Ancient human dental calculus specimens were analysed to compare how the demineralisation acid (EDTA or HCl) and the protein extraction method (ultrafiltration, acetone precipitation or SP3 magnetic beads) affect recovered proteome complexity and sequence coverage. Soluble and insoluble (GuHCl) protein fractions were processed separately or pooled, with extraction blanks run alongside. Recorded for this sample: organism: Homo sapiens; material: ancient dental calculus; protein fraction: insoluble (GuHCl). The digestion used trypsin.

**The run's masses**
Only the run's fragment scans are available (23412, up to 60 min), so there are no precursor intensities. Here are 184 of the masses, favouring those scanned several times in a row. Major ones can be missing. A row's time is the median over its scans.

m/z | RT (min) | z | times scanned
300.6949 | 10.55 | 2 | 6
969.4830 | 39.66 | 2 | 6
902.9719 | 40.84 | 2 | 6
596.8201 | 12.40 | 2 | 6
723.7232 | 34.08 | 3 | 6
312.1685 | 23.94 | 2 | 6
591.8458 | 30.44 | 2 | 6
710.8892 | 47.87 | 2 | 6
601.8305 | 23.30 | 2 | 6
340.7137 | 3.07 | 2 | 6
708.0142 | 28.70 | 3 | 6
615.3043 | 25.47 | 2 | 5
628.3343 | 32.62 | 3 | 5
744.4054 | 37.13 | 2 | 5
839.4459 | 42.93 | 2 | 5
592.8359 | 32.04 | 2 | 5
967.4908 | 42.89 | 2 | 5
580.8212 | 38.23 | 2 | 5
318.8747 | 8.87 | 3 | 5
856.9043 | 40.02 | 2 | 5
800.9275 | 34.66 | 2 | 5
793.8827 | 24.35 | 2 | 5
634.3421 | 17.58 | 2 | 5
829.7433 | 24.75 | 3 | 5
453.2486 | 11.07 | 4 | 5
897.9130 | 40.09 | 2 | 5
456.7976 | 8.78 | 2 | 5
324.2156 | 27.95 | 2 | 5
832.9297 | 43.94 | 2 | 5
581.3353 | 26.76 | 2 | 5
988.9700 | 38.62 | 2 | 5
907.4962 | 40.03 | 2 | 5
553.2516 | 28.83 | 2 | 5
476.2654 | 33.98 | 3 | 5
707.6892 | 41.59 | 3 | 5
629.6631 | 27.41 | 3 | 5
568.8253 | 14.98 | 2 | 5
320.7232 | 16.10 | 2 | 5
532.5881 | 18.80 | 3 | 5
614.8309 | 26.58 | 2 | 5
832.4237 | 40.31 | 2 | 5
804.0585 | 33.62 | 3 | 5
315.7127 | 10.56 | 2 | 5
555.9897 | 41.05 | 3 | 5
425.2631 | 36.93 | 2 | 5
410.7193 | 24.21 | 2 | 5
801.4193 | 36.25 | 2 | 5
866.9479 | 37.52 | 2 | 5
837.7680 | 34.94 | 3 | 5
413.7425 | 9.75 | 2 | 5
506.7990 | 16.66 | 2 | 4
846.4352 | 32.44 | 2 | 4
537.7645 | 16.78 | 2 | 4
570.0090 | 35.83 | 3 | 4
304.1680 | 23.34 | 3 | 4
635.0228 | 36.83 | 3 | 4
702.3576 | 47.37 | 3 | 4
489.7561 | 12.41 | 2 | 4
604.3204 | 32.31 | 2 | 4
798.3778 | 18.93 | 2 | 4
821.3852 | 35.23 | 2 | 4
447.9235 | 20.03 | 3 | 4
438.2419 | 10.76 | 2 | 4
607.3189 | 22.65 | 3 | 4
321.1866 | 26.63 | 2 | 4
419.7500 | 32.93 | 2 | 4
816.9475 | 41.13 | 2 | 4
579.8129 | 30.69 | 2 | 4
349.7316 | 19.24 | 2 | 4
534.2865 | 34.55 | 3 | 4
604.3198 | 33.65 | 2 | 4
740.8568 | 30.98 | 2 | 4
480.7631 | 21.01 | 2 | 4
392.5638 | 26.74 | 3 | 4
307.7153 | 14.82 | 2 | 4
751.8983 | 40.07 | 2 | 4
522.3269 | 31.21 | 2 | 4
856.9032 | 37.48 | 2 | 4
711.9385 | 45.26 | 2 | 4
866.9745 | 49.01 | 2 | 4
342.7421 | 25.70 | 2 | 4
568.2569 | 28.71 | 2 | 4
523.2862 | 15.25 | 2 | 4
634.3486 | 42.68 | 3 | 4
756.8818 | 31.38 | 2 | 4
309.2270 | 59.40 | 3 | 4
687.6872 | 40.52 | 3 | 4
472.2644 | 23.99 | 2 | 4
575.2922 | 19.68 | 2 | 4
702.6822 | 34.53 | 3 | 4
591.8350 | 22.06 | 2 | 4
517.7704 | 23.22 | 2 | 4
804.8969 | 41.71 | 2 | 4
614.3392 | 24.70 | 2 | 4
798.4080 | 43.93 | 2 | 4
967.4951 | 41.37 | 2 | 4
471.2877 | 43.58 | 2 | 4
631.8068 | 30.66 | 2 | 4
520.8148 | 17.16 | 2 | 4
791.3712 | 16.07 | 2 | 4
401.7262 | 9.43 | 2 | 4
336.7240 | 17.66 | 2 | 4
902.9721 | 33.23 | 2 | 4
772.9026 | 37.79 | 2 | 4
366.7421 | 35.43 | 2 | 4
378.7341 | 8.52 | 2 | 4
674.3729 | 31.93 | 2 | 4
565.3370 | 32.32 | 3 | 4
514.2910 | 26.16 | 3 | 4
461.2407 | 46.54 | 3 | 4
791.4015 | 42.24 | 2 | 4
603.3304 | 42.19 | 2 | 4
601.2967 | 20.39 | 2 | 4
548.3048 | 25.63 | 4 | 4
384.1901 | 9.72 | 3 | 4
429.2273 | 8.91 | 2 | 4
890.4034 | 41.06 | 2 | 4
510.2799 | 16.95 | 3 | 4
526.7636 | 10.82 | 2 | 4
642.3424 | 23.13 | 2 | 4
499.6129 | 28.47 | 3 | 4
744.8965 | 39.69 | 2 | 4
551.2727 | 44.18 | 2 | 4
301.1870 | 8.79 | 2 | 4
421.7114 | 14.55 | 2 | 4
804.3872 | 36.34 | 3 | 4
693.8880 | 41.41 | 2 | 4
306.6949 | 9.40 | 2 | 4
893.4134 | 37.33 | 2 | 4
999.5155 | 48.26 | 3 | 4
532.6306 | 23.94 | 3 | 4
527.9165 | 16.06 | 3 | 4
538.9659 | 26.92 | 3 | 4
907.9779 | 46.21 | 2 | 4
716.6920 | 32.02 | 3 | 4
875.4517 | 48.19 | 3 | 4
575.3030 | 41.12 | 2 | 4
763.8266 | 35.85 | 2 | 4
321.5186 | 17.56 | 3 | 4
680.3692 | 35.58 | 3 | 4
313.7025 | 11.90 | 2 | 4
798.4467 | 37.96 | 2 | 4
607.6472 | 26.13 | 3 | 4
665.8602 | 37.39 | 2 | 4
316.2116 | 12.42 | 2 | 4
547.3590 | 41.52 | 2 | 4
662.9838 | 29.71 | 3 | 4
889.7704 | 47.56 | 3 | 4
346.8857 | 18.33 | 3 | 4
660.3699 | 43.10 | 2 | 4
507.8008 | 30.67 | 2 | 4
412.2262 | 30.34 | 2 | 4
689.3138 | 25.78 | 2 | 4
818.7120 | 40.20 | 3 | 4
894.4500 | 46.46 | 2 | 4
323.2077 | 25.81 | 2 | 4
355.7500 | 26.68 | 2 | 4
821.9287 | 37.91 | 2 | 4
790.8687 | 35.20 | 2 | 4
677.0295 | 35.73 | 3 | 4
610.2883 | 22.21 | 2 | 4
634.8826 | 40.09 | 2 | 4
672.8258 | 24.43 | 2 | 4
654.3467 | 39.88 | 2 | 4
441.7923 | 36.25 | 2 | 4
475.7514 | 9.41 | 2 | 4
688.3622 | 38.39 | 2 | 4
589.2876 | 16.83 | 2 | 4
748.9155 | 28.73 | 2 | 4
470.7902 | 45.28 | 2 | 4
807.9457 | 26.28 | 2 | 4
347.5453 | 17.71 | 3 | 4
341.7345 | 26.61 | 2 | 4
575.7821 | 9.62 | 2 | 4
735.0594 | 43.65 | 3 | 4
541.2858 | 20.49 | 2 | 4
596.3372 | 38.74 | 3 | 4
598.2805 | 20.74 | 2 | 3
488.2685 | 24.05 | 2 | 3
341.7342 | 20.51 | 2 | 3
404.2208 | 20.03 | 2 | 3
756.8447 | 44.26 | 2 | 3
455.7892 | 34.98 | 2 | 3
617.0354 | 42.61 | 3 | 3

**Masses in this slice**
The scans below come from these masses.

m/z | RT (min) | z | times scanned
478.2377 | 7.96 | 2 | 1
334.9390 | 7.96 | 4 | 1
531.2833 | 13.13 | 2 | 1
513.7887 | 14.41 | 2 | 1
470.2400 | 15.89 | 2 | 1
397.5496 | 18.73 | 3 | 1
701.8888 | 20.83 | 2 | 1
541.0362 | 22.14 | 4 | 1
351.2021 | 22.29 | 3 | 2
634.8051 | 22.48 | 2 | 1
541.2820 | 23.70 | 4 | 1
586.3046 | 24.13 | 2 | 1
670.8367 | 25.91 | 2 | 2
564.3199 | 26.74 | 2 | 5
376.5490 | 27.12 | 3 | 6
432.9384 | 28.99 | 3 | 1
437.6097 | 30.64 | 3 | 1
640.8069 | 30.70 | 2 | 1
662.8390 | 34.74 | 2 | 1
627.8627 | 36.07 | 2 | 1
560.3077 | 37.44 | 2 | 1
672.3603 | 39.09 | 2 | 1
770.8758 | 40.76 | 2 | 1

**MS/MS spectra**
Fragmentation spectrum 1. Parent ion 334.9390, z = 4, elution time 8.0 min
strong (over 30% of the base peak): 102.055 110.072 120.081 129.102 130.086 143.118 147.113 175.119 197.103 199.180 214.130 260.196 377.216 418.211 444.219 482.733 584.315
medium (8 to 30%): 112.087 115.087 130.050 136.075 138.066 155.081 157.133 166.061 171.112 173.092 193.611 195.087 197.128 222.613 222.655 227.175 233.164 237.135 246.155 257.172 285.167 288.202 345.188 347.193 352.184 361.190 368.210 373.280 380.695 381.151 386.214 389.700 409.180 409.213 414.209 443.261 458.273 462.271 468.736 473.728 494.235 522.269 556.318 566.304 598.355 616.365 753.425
Best match: GRAEAVHGGELLK
Conf.: 0.99
Assignments: 147.113 [y1] | 260.196 [y2] | 373.280 [y3] | 616.365 [y6] | 753.425 [y7] | 377.216 [y7 2+] | 462.271 [y9 2+] | 214.130 [b2] | 285.167 [b3] | 414.209 [b4] | 584.315 [b6] | 361.190 [b7 2+] | 389.700 [b8 2+] | 418.211 [b9 2+] | 482.733 [b10 2+] | 129.102 [y1-H2O] | 130.086 [y1-NH3] | 598.355 [y6-H2O] | 368.210 [y7-H2O 2+] | 197.103 [b2-NH3] | 566.304 [b6-H2O] | 352.184 [b7-H2O 2+] | 380.695 [b8-H2O 2+] | 473.728 [b10-H2O 2+] | 257.172 [a3] | 386.214 [a4] | 556.318 [a6] | 143.118 [int AV-CO] | 171.112 [int AV] | 195.087 [int HG] | 199.180 [int LL-CO] | 227.175 [int LL] | 237.135 [int VH] | 381.151 [int HGGE] | 102.055 [immonium E] | 110.072 [immonium H] | 112.087 [immonium R-NH3]

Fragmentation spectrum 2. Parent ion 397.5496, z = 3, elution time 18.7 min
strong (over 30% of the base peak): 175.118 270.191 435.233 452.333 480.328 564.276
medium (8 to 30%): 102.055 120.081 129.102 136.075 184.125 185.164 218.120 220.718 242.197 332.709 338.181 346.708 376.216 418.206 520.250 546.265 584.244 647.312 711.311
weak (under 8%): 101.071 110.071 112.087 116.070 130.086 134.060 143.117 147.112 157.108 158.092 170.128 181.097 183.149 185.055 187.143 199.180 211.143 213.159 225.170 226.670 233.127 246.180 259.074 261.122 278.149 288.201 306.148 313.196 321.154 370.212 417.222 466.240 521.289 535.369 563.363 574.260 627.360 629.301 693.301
Best match: RIPLM[+15.9949]EPYR
Conf.: 0.99
Assignments: 175.118 [y1] | 338.181 [y2] | 435.233 [y3] | 218.120 [y3 2+] | 564.276 [y4] | 711.311 [y5] | 270.191 [b2] | 184.125 [b3 2+] | 480.328 [b4] | 627.360 [b5] | 157.108 [y1-H2O] | 158.092 [y1-NH3] | 321.154 [y2-NH3] | 417.222 [y3-H2O] | 418.206 [y3-NH3] | 546.265 [y4-H2O] | 647.312 [y5-CH4SO] | 693.301 [y5-H2O] | 563.363 [b5-CH4SO] | 242.197 [a2] | 452.333 [a4] | 376.216 [prec-CH4SO 3+] | 183.149 [int IP-CO] | 211.143 [int IP] | 233.127 [int PY-CO] | 261.122 [int PY] | 102.055 [immonium E] | 112.087 [immonium R-NH3] | 136.075 [immonium Y]

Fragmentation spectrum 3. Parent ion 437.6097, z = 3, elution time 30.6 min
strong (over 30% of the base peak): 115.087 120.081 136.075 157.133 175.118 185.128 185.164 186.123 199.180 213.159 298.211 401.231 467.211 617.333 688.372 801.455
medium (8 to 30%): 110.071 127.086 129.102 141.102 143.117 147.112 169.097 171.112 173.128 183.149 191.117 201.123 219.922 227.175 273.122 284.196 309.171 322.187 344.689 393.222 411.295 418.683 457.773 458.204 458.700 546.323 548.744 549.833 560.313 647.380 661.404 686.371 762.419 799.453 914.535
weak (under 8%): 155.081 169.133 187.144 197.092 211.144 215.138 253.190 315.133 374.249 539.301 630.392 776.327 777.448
Best match: VLAIILAGGEGK[+14.0157]R
Conf.: 0.85
Assignments: 175.118 [y1] | 374.249 [y3] | 560.313 [y5] | 617.333 [y6] | 309.171 [y6 2+] | 688.372 [y7] | 344.689 [y7 2+] | 801.455 [y8] | 401.231 [y8 2+] | 914.535 [y9] | 457.773 [y9 2+] | 549.833 [y11 2+] | 213.159 [b2] | 284.196 [b3] | 185.164 [a2] | 157.133 [int LA-CO] | 185.128 [int LA] | 199.180 [int II-CO] | 227.175 [int II] | 298.211 [int LAI] | 411.295 [int LAII]

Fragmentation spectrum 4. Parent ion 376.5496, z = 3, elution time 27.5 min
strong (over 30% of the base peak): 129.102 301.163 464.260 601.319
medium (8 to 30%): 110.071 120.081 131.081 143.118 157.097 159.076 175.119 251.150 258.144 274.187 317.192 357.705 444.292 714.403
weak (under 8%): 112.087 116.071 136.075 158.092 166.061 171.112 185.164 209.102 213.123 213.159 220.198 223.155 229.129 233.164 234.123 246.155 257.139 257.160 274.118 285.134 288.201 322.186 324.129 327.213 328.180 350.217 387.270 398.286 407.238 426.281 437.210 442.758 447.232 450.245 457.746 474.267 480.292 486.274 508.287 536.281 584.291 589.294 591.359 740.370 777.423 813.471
Best match: GVSAVIHFAAR
Conf.: 0.99
Assignments: 175.119 [y1] | 246.155 [y2] | 317.192 [y3] | 464.260 [y4] | 601.319 [y5] | 301.163 [y5 2+] | 714.403 [y6] | 357.705 [y6 2+] | 813.471 [y7] | 407.238 [y7 2+] | 442.758 [y8 2+] | 486.274 [y9 2+] | 157.097 [b2] | 158.092 [y1-NH3] | 229.129 [y2-NH3] | 447.232 [y4-NH3] | 584.291 [y5-NH3] | 129.102 [a2] | 131.081 [int SA-CO] | 143.118 [int AV-CO] | 159.076 [int SA] | 171.112 [int AV] | 185.164 [int VI-CO] | 213.159 [int VI] | 223.155 [int IH-CO] | 251.150 [int IH] | 257.139 [int HF-CO] | 258.144 [int VSA] | 285.134 [int HF] | 350.217 [int VIH] | 110.071 [immonium H] | 112.087 [immonium R-NH3] | 120.081 [immonium F]

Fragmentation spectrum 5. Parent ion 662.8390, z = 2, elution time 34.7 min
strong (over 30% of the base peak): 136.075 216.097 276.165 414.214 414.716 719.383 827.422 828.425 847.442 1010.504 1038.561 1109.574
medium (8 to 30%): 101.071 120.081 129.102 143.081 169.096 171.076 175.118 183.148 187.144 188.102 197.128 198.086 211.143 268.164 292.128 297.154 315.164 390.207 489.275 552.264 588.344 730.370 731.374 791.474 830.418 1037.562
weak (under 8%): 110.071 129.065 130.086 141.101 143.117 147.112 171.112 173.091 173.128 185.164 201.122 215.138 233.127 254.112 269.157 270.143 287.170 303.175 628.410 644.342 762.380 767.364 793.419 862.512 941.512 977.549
Best match: NTVYQMVVSGAR
Conf.: 0.99
Assignments: 175.118 [y1] | 303.175 [y3] | 390.207 [y4] | 489.275 [y5] | 588.344 [y6] | 719.383 [y7] | 847.442 [y8] | 1010.504 [y9] | 1109.574 [y10] | 216.097 [b2] | 315.164 [b3] | 830.418 [y8-NH3] | 198.086 [b2-H2O] | 297.154 [b3-H2O] | 188.102 [a2] | 287.170 [a3] | 129.065 [int GA] | 173.128 [int TV-CO] | 201.122 [int TV] | 292.128 [int YQ] | 101.071 [immonium Q] | 136.075 [immonium Y]

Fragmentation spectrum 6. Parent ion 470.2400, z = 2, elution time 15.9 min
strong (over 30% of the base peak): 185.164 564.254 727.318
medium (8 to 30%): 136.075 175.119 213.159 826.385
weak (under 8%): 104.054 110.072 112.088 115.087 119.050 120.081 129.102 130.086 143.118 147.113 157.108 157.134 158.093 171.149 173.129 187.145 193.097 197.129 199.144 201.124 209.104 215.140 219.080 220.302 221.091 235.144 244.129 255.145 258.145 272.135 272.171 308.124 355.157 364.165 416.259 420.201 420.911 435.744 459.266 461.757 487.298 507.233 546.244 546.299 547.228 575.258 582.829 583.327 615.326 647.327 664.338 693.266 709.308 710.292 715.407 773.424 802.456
Best match: LVYGSMNR
Conf.: 0.99
Assignments: 175.119 [y1] | 420.201 [y3] | 507.233 [y4] | 564.254 [y5] | 727.318 [y6] | 364.165 [y6 2+] | 826.385 [y7] | 213.159 [b2] | 157.108 [y1-H2O] | 158.093 [y1-NH3] | 272.135 [y2-NH3] | 546.244 [y5-H2O] | 547.228 [y5-NH3] | 709.308 [y6-H2O] | 710.292 [y6-NH3] | 355.157 [y6-H2O 2+] | 185.164 [a2] | 193.097 [int YG-CO] | 219.080 [int SM] | 221.091 [int YG] | 308.124 [int YGS] | 104.054 [immonium M] | 112.088 [immonium R-NH3] | 136.075 [immonium Y]

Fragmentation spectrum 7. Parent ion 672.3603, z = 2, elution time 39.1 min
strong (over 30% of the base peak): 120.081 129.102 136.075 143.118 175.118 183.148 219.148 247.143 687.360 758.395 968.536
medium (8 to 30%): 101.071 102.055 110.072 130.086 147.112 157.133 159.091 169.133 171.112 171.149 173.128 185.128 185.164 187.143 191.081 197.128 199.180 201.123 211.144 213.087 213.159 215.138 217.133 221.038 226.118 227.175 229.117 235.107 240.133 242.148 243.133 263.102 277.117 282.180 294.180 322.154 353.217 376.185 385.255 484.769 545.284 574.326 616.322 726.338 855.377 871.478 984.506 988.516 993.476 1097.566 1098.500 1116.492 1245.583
Best match: VFEPLAAAC[+57.0215]PLR
Conf.: 0.99
Assignments: 175.118 [y1] | 385.255 [y3] | 545.284 [y4] | 616.322 [y5] | 687.360 [y6] | 758.395 [y7] | 871.478 [y8] | 968.536 [y9] | 484.769 [y9 2+] | 1097.566 [y10] | 247.143 [b2] | 376.185 [b3] | 219.148 [a2] | 282.180 [int PLA] | 353.217 [int PLAA] | 102.055 [immonium E] | 120.081 [immonium F]

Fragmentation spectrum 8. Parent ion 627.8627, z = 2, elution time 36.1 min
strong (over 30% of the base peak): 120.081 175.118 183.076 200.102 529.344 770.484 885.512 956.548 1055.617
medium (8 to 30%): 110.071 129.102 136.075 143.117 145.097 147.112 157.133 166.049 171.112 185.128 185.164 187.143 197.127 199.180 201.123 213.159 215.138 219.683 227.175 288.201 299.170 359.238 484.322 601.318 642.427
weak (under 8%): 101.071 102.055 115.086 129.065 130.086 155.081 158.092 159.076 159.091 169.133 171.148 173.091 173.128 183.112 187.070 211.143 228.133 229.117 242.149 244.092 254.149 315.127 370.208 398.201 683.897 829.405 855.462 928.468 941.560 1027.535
Best match: AQVADQLGLALR
Conf.: 0.99
Assignments: 175.118 [y1] | 288.201 [y2] | 359.238 [y3] | 529.344 [y5] | 642.427 [y6] | 770.484 [y7] | 885.512 [y8] | 956.548 [y9] | 1055.617 [y10] | 200.102 [b2] | 299.170 [b3] | 370.208 [b4] | 158.092 [y1-NH3] | 183.076 [b2-NH3] | 143.117 [int VA-CO] | 157.133 [int LA-CO] | 159.076 [int AD-CO] | 171.112 [int VA] | 185.128 [int LA] | 187.070 [int AD] | 228.133 [int QV] | 242.149 [int QL] | 244.092 [int DQ] | 315.127 [int ADQ] | 101.071 [immonium Q]

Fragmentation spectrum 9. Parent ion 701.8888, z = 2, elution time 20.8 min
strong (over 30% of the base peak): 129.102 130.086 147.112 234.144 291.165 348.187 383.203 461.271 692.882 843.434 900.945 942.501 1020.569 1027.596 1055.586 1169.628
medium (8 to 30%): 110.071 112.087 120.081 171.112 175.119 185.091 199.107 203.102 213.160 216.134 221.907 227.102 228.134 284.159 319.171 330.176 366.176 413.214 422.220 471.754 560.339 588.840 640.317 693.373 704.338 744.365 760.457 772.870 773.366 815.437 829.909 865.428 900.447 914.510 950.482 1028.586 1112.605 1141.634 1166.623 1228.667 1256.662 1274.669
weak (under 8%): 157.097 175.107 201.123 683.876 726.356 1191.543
Best match: PERPYTVVLGGSK
Conf.: 0.99
Assignments: 147.112 [y1] | 234.144 [y2] | 291.165 [y3] | 348.187 [y4] | 461.271 [y5] | 560.339 [y6] | 760.457 [y8] | 1020.569 [y10] | 588.840 [y11 2+] | 227.102 [b2] | 383.203 [b3] | 744.365 [b6] | 843.434 [b7] | 422.220 [b7 2+] | 942.501 [b8] | 471.754 [b8 2+] | 1055.586 [b9] | 1112.605 [b10] | 1169.628 [b11] | 1256.662 [b12] | 129.102 [y1-H2O] | 130.086 [y1-NH3] | 216.134 [y2-H2O] | 330.176 [y4-H2O] | 366.176 [b3-NH3] | 726.356 [b6-H2O] | 413.214 [b7-H2O 2+] | 199.107 [a2] | 815.437 [a7] | 914.510 [a8] | 1027.596 [a9] | 1141.634 [a11] | 1228.667 [a12] | 692.882 [prec-H2O 2+] | 693.373 [prec-NH3 2+] | 171.112 [int LG] | 201.123 [int TV] | 213.160 [int VL] | 228.134 [int LGG] | 112.087 [immonium R-NH3]

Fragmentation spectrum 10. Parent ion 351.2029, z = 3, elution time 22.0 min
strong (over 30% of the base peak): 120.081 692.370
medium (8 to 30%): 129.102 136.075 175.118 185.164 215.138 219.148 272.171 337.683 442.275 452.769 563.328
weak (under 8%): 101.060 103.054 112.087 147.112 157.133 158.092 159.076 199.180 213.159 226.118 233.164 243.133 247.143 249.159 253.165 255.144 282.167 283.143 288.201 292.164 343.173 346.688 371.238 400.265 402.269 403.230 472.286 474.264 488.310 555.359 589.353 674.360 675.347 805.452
Best match: FVIEYKPR
Conf.: 0.99
Assignments: 175.118 [y1] | 272.171 [y2] | 400.265 [y3] | 563.328 [y4] | 282.167 [y4 2+] | 692.370 [y5] | 346.688 [y5 2+] | 805.452 [y6] | 403.230 [y6 2+] | 452.769 [y7 2+] | 247.143 [b2] | 158.092 [y1-NH3] | 255.144 [y2-NH3] | 674.360 [y5-H2O] | 675.347 [y5-NH3] | 337.683 [y5-H2O 2+] | 219.148 [a2] | 185.164 [int VI-CO] | 213.159 [int VI] | 215.138 [int IE-CO] | 243.133 [int IE] | 292.164 [int YK] | 112.087 [immonium R-NH3] | 120.081 [immonium F] | 136.075 [immonium Y]

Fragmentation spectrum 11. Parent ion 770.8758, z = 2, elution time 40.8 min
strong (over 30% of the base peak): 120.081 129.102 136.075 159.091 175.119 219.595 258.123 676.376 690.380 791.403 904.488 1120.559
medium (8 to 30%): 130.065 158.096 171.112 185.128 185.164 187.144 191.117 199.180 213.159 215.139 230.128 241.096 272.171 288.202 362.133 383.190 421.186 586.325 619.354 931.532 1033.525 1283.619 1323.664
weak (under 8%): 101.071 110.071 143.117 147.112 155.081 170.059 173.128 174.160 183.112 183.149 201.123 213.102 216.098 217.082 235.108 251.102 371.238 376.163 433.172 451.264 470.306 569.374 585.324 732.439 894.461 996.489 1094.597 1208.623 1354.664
Best match: WAYSELDGPAYIR
Conf.: 0.99
Assignments: 175.119 [y1] | 288.202 [y2] | 451.264 [y3] | 619.354 [y5] | 676.376 [y6] | 791.403 [y7] | 904.488 [y8] | 1033.525 [y9] | 1120.559 [y10] | 1283.619 [y11] | 1354.664 [y12] | 258.123 [b2] | 421.186 [b3] | 230.128 [a2] | 155.081 [int GP] | 217.082 [int SE] | 235.108 [int AY] | 251.102 [int YS] | 383.190 [int LDGP] | 136.075 [immonium Y] | 159.091 [immonium W]

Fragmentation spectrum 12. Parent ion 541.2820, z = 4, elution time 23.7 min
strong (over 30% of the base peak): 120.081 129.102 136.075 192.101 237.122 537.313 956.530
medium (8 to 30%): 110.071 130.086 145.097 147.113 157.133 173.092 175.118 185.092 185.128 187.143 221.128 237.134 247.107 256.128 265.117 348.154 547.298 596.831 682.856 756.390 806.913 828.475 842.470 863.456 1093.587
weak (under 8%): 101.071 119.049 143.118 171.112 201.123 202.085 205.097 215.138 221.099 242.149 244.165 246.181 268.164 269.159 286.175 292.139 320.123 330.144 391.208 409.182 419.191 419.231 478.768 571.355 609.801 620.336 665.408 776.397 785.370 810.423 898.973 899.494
Best match: YTTALTFGN[+0.9840]VHGAYKPGHVK
Conf.: 0.95
Assignments: 147.113 [y1] | 246.181 [y2] | 537.313 [y5] | 269.159 [y5 2+] | 665.408 [y6] | 828.475 [y7] | 956.530 [y9] | 478.768 [y9 2+] | 1093.587 [y10] | 547.298 [y10 2+] | 596.831 [y11 2+] | 682.856 [y13 2+] | 756.390 [y14 2+] | 806.913 [y15 2+] | 863.456 [y16 2+] | 898.973 [y17 2+] | 265.117 [b2] | 129.102 [y1-H2O] | 130.086 [y1-NH3] | 247.107 [b2-H2O] | 348.154 [b3-H2O] | 419.191 [b4-H2O] | 237.122 [a2] | 145.097 [int TA-CO] | 157.133 [int AL-CO] | 173.092 [int TA] | 185.128 [int AL] | 187.143 [int LT-CO] | 205.097 [int FG] | 215.138 [int LT] | 237.134 [int VH] | 268.164 [int TAL-H2O] | 286.175 [int TAL] | 292.139 [int PGH] | 320.123 [int FGN[+0.9840]] | 391.208 [int PGHV] | 409.182 [int GN[+0.9840]VH] | 419.231 [int LTFG] | 110.071 [immonium H] | 120.081 [immonium F] | 136.075 [immonium Y]

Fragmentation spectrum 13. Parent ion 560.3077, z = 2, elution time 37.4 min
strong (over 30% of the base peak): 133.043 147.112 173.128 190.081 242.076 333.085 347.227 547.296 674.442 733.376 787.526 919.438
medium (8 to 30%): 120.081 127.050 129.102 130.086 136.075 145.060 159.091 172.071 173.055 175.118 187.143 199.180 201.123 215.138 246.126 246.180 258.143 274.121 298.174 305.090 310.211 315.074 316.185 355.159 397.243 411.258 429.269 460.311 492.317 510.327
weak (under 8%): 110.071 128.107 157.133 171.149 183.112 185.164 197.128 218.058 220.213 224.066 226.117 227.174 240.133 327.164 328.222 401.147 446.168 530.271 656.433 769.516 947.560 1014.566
Best match: DGC[+57.0215]LLTITVK
Conf.: 0.99
Assignments: 147.112 [y1] | 246.180 [y2] | 347.227 [y3] | 460.311 [y4] | 674.442 [y6] | 787.526 [y7] | 947.560 [y8] | 173.055 [b2] | 333.085 [b3] | 446.168 [b4] | 129.102 [y1-H2O] | 130.086 [y1-NH3] | 656.433 [y6-H2O] | 769.516 [y7-H2O] | 315.074 [b3-H2O] | 145.060 [a2] | 305.090 [a3] | 298.174 [int TIT-H2O] | 310.211 [int LLT-H2O] | 316.185 [int TIT] | 328.222 [int LLT] | 429.269 [int LTIT] | 133.043 [immonium C(cam)]

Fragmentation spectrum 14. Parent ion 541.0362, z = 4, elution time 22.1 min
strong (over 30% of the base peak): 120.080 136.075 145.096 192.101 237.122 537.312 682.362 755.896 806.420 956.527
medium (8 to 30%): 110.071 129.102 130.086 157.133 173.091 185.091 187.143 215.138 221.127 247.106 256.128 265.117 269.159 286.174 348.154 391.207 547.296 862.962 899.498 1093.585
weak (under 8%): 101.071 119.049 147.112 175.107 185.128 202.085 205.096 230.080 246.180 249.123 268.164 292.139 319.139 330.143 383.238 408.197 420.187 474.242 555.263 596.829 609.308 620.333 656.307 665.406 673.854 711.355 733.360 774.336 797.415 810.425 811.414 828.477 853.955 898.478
Against scan 12, the neutral mass is about 0.98 Da lighter. Shared peaks include scan 12's y2, y5, y5 2+, y6, y9, y10, y10 2+ and y11 2+. Moved by the same mass, divided by the ion's charge: scan 12's y13 2+ to 682.362, y14 2+ to 755.896, y15 2+ to 806.420, y16 2+ to 862.962, y17 2+ to 898.478.
Best match: YTTALTFGNVHGAYKPGHVK
Conf.: 0.99
Assignments: 147.112 [y1] | 246.180 [y2] | 383.238 [y3] | 537.312 [y5] | 269.159 [y5 2+] | 665.406 [y6] | 899.498 [y8] | 956.527 [y9] | 1093.585 [y10] | 547.296 [y10 2+] | 596.829 [y11 2+] | 682.362 [y13 2+] | 755.896 [y14 2+] | 806.420 [y15 2+] | 862.962 [y16 2+] | 898.478 [y17 2+] | 265.117 [b2] | 129.102 [y1-H2O] | 130.086 [y1-NH3] | 673.854 [y13-NH3 2+] | 797.415 [y15-H2O 2+] | 853.955 [y16-H2O 2+] | 247.106 [b2-H2O] | 348.154 [b3-H2O] | 237.122 [a2] | 145.096 [int TA-CO] | 157.133 [int AL-CO] | 173.091 [int TA] | 185.128 [int AL] | 187.143 [int LT-CO] | 205.096 [int FG] | 215.138 [int LT] | 221.127 [int TF-CO] | 249.123 [int TF] | 268.164 [int TAL-H2O] | 286.174 [int TAL] | 292.139 [int PGH] | 319.139 [int FGN] | 391.207 [int PGHV] | 408.197 [int GNVH] | 420.187 [int TFGN] | 110.071 [immonium H] | 120.080 [immonium F] | 136.075 [immonium Y]

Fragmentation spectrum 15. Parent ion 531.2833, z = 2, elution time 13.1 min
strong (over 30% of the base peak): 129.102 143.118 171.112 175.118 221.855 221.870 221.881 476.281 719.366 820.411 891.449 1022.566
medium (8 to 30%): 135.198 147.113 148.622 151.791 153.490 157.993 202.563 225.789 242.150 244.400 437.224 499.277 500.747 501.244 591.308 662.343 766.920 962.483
Best match: VAATGADLTSR
Conf.: 0.99
Assignments: 175.118 [y1] | 476.281 [y4] | 591.308 [y5] | 662.343 [y6] | 719.366 [y7] | 820.411 [y8] | 891.449 [y9] | 962.483 [y10] | 171.112 [b2] | 242.150 [b3] | 437.224 [y9-H2O 2+] | 143.118 [a2]

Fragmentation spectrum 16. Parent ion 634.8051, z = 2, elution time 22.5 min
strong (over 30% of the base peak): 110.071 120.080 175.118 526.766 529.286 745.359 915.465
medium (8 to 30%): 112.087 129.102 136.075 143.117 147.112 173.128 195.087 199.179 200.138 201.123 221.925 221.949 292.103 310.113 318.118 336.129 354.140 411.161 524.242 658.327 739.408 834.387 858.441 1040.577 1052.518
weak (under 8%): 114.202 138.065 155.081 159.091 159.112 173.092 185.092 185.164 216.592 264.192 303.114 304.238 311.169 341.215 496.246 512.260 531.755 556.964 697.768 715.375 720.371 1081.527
Best match: DTHGLSEPAWR
Conf.: 0.99
Assignments: 175.118 [y1] | 529.286 [y4] | 658.327 [y5] | 745.359 [y6] | 858.441 [y7] | 915.465 [y8] | 1052.518 [y9] | 526.766 [y9 2+] | 354.140 [b3] | 411.161 [b4] | 524.242 [b5] | 512.260 [y4-NH3] | 336.129 [b3-H2O] | 496.246 [a5] | 173.128 [int LS-CO] | 195.087 [int HG] | 201.123 [int LS] | 110.071 [immonium H] | 112.087 [immonium R-NH3] | 159.091 [immonium W]

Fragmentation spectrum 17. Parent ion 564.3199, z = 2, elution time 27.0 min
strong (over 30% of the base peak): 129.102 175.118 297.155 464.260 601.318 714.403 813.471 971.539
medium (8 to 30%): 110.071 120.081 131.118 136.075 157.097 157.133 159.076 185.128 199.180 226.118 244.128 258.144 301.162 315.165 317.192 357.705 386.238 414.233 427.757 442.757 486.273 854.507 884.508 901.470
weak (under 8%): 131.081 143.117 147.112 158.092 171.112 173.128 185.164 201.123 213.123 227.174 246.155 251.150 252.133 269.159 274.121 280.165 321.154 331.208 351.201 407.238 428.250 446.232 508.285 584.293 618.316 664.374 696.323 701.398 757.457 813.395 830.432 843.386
Same neutral mass as scan 4, in a different charge state. The peaks in common include that scan's y5, y5 2+, y6, y6 2+, y7, y7 2+, y8 2+ and y9 2+.
Best match: GVSAVIHFAAR
Conf.: 0.99
Assignments: 175.118 [y1] | 246.155 [y2] | 317.192 [y3] | 464.260 [y4] | 601.318 [y5] | 301.162 [y5 2+] | 714.403 [y6] | 357.705 [y6 2+] | 813.471 [y7] | 407.238 [y7 2+] | 884.508 [y8] | 442.757 [y8 2+] | 971.539 [y9] | 486.273 [y9 2+] | 157.097 [b2] | 244.128 [b3] | 315.165 [b4] | 414.233 [b5] | 664.374 [b7] | 158.092 [y1-NH3] | 584.293 [y5-NH3] | 226.118 [b3-H2O] | 297.155 [b4-H2O] | 129.102 [a2] | 386.238 [a5] | 131.081 [int SA-CO] | 143.117 [int AV-CO] | 159.076 [int SA] | 171.112 [int AV] | 251.150 [int IH] | 258.144 [int VSA] | 110.071 [immonium H] | 120.081 [immonium F]

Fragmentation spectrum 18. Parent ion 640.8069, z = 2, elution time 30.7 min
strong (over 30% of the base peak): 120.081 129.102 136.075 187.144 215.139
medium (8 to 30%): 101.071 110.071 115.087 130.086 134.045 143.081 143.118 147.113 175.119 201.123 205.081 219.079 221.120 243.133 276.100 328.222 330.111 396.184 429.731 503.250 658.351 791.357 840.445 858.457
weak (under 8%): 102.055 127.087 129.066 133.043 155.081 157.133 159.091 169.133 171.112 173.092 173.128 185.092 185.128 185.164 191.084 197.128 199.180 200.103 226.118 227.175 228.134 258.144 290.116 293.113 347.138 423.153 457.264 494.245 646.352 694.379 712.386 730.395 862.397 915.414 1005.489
Best match: TLLETTAQM[+15.9949]AAD
Conf.: 0.99
Assignments: 134.045 [y1] | 205.081 [y2] | 423.153 [y4] | 215.139 [b2] | 328.222 [b3] | 457.264 [b4] | 730.395 [b7] | 858.457 [b8] | 1005.489 [b9] | 197.128 [b2-H2O] | 712.386 [b7-H2O] | 840.445 [b8-H2O] | 187.144 [a2] | 290.116 [int M[+15.9949]AA] | 347.138 [int AQM[+15.9949]] | 101.071 [immonium Q] | 102.055 [immonium E]

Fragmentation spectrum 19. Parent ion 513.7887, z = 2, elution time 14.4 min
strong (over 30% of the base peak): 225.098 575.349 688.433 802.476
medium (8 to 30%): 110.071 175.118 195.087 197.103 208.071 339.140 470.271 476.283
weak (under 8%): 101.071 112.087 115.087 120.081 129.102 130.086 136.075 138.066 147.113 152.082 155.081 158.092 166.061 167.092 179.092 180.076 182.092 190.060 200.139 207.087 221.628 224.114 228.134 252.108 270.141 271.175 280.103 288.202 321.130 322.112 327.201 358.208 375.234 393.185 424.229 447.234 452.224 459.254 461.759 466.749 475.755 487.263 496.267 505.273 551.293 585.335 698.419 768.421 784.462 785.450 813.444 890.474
Best match: SHNIVTSLR
Conf.: 0.99
Assignments: 175.118 [y1] | 288.202 [y2] | 375.234 [y3] | 476.283 [y4] | 575.349 [y5] | 688.433 [y6] | 802.476 [y7] | 470.271 [y8 2+] | 225.098 [b2] | 339.140 [b3] | 452.224 [b4] | 551.293 [b5] | 158.092 [y1-NH3] | 271.175 [y2-NH3] | 358.208 [y3-NH3] | 459.254 [y4-NH3] | 784.462 [y7-H2O] | 785.450 [y7-NH3] | 461.759 [y8-NH3 2+] | 207.087 [b2-H2O] | 321.130 [b3-H2O] | 322.112 [b3-NH3] | 197.103 [a2] | 424.229 [a4] | 505.273 [prec-NH3 2+] | 200.139 [int NI-CO] | 224.114 [int HN-CO] | 228.134 [int NI] | 252.108 [int HN] | 327.201 [int NIV] | 110.071 [immonium H] | 112.087 [immonium R-NH3]

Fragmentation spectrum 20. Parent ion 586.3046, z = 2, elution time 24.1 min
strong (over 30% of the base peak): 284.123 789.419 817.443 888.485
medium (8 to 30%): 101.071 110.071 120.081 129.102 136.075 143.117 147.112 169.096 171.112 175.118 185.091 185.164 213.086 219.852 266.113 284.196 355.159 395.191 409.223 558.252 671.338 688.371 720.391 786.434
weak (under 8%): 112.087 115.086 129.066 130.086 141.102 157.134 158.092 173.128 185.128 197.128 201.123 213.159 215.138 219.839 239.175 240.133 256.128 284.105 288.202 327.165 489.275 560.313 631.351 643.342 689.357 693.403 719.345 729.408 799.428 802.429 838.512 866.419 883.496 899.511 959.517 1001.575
Best match: DPAAPPAEYIK
Conf.: 0.99
Assignments: 147.112 [y1] | 720.391 [y6] | 817.443 [y7] | 409.223 [y7 2+] | 888.485 [y8] | 959.517 [y9] | 213.086 [b2] | 284.123 [b3] | 355.159 [b4] | 129.102 [y1-H2O] | 130.086 [y1-NH3] | 799.428 [y7-H2O] | 266.113 [b3-H2O] | 185.091 [a2] | 256.128 [a3] | 327.165 [a4] | 141.102 [int PA-CO] | 169.096 [int PA] | 240.133 [int PAA] | 395.191 [int PPAE] | 558.252 [int PPAEY] | 671.338 [int PPAEYI] | 136.075 [immonium Y]

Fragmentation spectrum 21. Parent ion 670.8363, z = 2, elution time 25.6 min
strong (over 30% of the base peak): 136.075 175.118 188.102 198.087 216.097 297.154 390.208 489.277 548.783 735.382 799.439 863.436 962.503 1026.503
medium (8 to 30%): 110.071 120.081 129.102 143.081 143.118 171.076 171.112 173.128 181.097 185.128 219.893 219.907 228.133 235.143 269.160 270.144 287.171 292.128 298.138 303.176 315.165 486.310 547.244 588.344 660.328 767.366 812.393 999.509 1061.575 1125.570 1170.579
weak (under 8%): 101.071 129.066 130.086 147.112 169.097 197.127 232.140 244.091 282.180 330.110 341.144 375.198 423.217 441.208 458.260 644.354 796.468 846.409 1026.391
Compared with scan 5, this peptide measures about 15.99 Da heavier. The peaks in common include that scan's b2, b3, y1, y3, y4, y5 and y6. Moved by the same mass: that scan's y7 to 735.382, y8 to 863.436, y9 to 1026.503, y10 to 1125.570.
Best match: NTVYQM[+15.9949]VVSGAR
Conf.: 0.99
Assignments: 175.118 [y1] | 303.176 [y3] | 390.208 [y4] | 489.277 [y5] | 588.344 [y6] | 735.382 [y7] | 863.436 [y8] | 1026.503 [y9] | 1125.570 [y10] | 216.097 [b2] | 315.165 [b3] | 799.439 [y8-CH4SO] | 846.409 [y8-NH3] | 423.217 [y8-H2O 2+] | 962.503 [y9-CH4SO] | 1061.575 [y10-CH4SO] | 198.087 [b2-H2O] | 297.154 [b3-H2O] | 298.138 [b3-NH3] | 188.102 [a2] | 287.171 [a3] | 129.066 [int GA] | 292.128 [int YQ] | 101.071 [immonium Q] | 136.075 [immonium Y]

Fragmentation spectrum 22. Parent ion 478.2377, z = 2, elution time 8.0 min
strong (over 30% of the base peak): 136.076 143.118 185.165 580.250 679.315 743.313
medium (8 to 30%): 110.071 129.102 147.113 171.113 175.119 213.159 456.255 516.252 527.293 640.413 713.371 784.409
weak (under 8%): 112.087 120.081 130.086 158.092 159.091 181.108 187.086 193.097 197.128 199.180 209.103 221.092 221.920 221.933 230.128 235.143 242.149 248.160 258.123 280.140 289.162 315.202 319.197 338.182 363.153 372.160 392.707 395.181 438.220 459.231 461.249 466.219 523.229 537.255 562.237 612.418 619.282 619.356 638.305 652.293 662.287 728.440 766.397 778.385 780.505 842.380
Compared with scan 6, this peptide measures about 16.00 Da heavier. Shared peaks include that scan's b2 and y1. Shifted by that mass, divided by the ion's charge: scan 6's y4 to 523.229, y5 to 580.250, y6 to 743.313, y6 2+ to 372.160, y7 to 842.380.
Best match: LVYGSM[+15.9949]NR
Conf.: 0.99
Assignments: 175.119 [y1] | 289.162 [y2] | 523.229 [y4] | 580.250 [y5] | 743.313 [y6] | 372.160 [y6 2+] | 842.380 [y7] | 213.159 [b2] | 158.092 [y1-NH3] | 459.231 [y4-CH4SO] | 516.252 [y5-CH4SO] | 562.237 [y5-H2O] | 679.315 [y6-CH4SO] | 363.153 [y6-H2O 2+] | 778.385 [y7-CH4SO] | 185.165 [a2] | 112.087 [immonium R-NH3] | 136.076 [immonium Y]

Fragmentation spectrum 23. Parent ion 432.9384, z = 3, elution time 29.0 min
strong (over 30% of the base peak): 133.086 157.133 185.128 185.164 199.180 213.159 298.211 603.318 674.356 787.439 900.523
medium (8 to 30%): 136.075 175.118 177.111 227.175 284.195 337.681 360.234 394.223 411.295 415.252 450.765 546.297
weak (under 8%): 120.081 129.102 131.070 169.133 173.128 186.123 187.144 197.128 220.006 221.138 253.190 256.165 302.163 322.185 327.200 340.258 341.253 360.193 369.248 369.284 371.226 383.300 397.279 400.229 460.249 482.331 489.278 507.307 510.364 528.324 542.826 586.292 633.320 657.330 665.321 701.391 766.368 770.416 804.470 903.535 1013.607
Against scan 3, the neutral mass is about 14.01 Da lighter. The peaks in common include scan 3's b2, b3 and y1. Moved by the same mass, divided by the ion's charge: scan 3's y3 to 360.234, y5 to 546.297, y6 to 603.318, y6 2+ to 302.163, y7 to 674.356.
Best match: VLAIILAGGEGKR
Conf.: 0.99
Assignments: 175.118 [y1] | 360.234 [y3] | 489.278 [y4] | 546.297 [y5] | 603.318 [y6] | 302.163 [y6 2+] | 674.356 [y7] | 337.681 [y7 2+] | 787.439 [y8] | 394.223 [y8 2+] | 900.523 [y9] | 450.765 [y9 2+] | 1013.607 [y10] | 507.307 [y10 2+] | 542.826 [y11 2+] | 213.159 [b2] | 284.195 [b3] | 397.279 [b4] | 510.364 [b5] | 586.292 [y6-NH3] | 657.330 [y7-NH3] | 770.416 [y8-NH3] | 185.164 [a2] | 369.284 [a4] | 157.133 [int LA-CO] | 185.128 [int LA] | 186.123 [int GK] | 199.180 [int II-CO] | 227.175 [int II] | 298.211 [int LAI] | 340.258 [int IIL] | 411.295 [int LAII]

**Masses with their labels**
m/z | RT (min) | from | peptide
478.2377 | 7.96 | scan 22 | LVYGSM[+15.9949]NR
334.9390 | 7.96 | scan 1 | GRAEAVHGGELLK
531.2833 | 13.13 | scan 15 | VAATGADLTSR
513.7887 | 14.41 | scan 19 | SHNIVTSLR
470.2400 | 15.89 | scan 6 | LVYGSMNR
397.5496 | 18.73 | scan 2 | RIPLM[+15.9949]EPYR
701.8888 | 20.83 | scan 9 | PERPYTVVLGGSK
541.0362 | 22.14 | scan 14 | YTTALTFGNVHGAYKPGHVK
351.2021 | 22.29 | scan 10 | FVIEYKPR
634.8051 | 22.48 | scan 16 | DTHGLSEPAWR
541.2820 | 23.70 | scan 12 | YTTALTFGN[+0.9840]VHGAYKPGHVK
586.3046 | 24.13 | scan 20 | DPAAPPAEYIK
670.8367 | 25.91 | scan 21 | NTVYQM[+15.9949]VVSGAR
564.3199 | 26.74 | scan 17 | GVSAVIHFAAR
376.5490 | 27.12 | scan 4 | GVSAVIHFAAR
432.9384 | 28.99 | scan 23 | VLAIILAGGEGKR
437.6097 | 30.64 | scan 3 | VLAIILAGGEGK[+14.0157]R
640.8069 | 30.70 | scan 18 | TLLETTAQM[+15.9949]AAD
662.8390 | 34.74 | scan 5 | NTVYQMVVSGAR
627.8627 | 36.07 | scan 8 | AQVADQLGLALR
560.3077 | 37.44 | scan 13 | DGC[+57.0215]LLTITVK
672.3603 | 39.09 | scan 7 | VFEPLAAAC[+57.0215]PLR
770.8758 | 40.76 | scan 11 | WAYSELDGPAYIR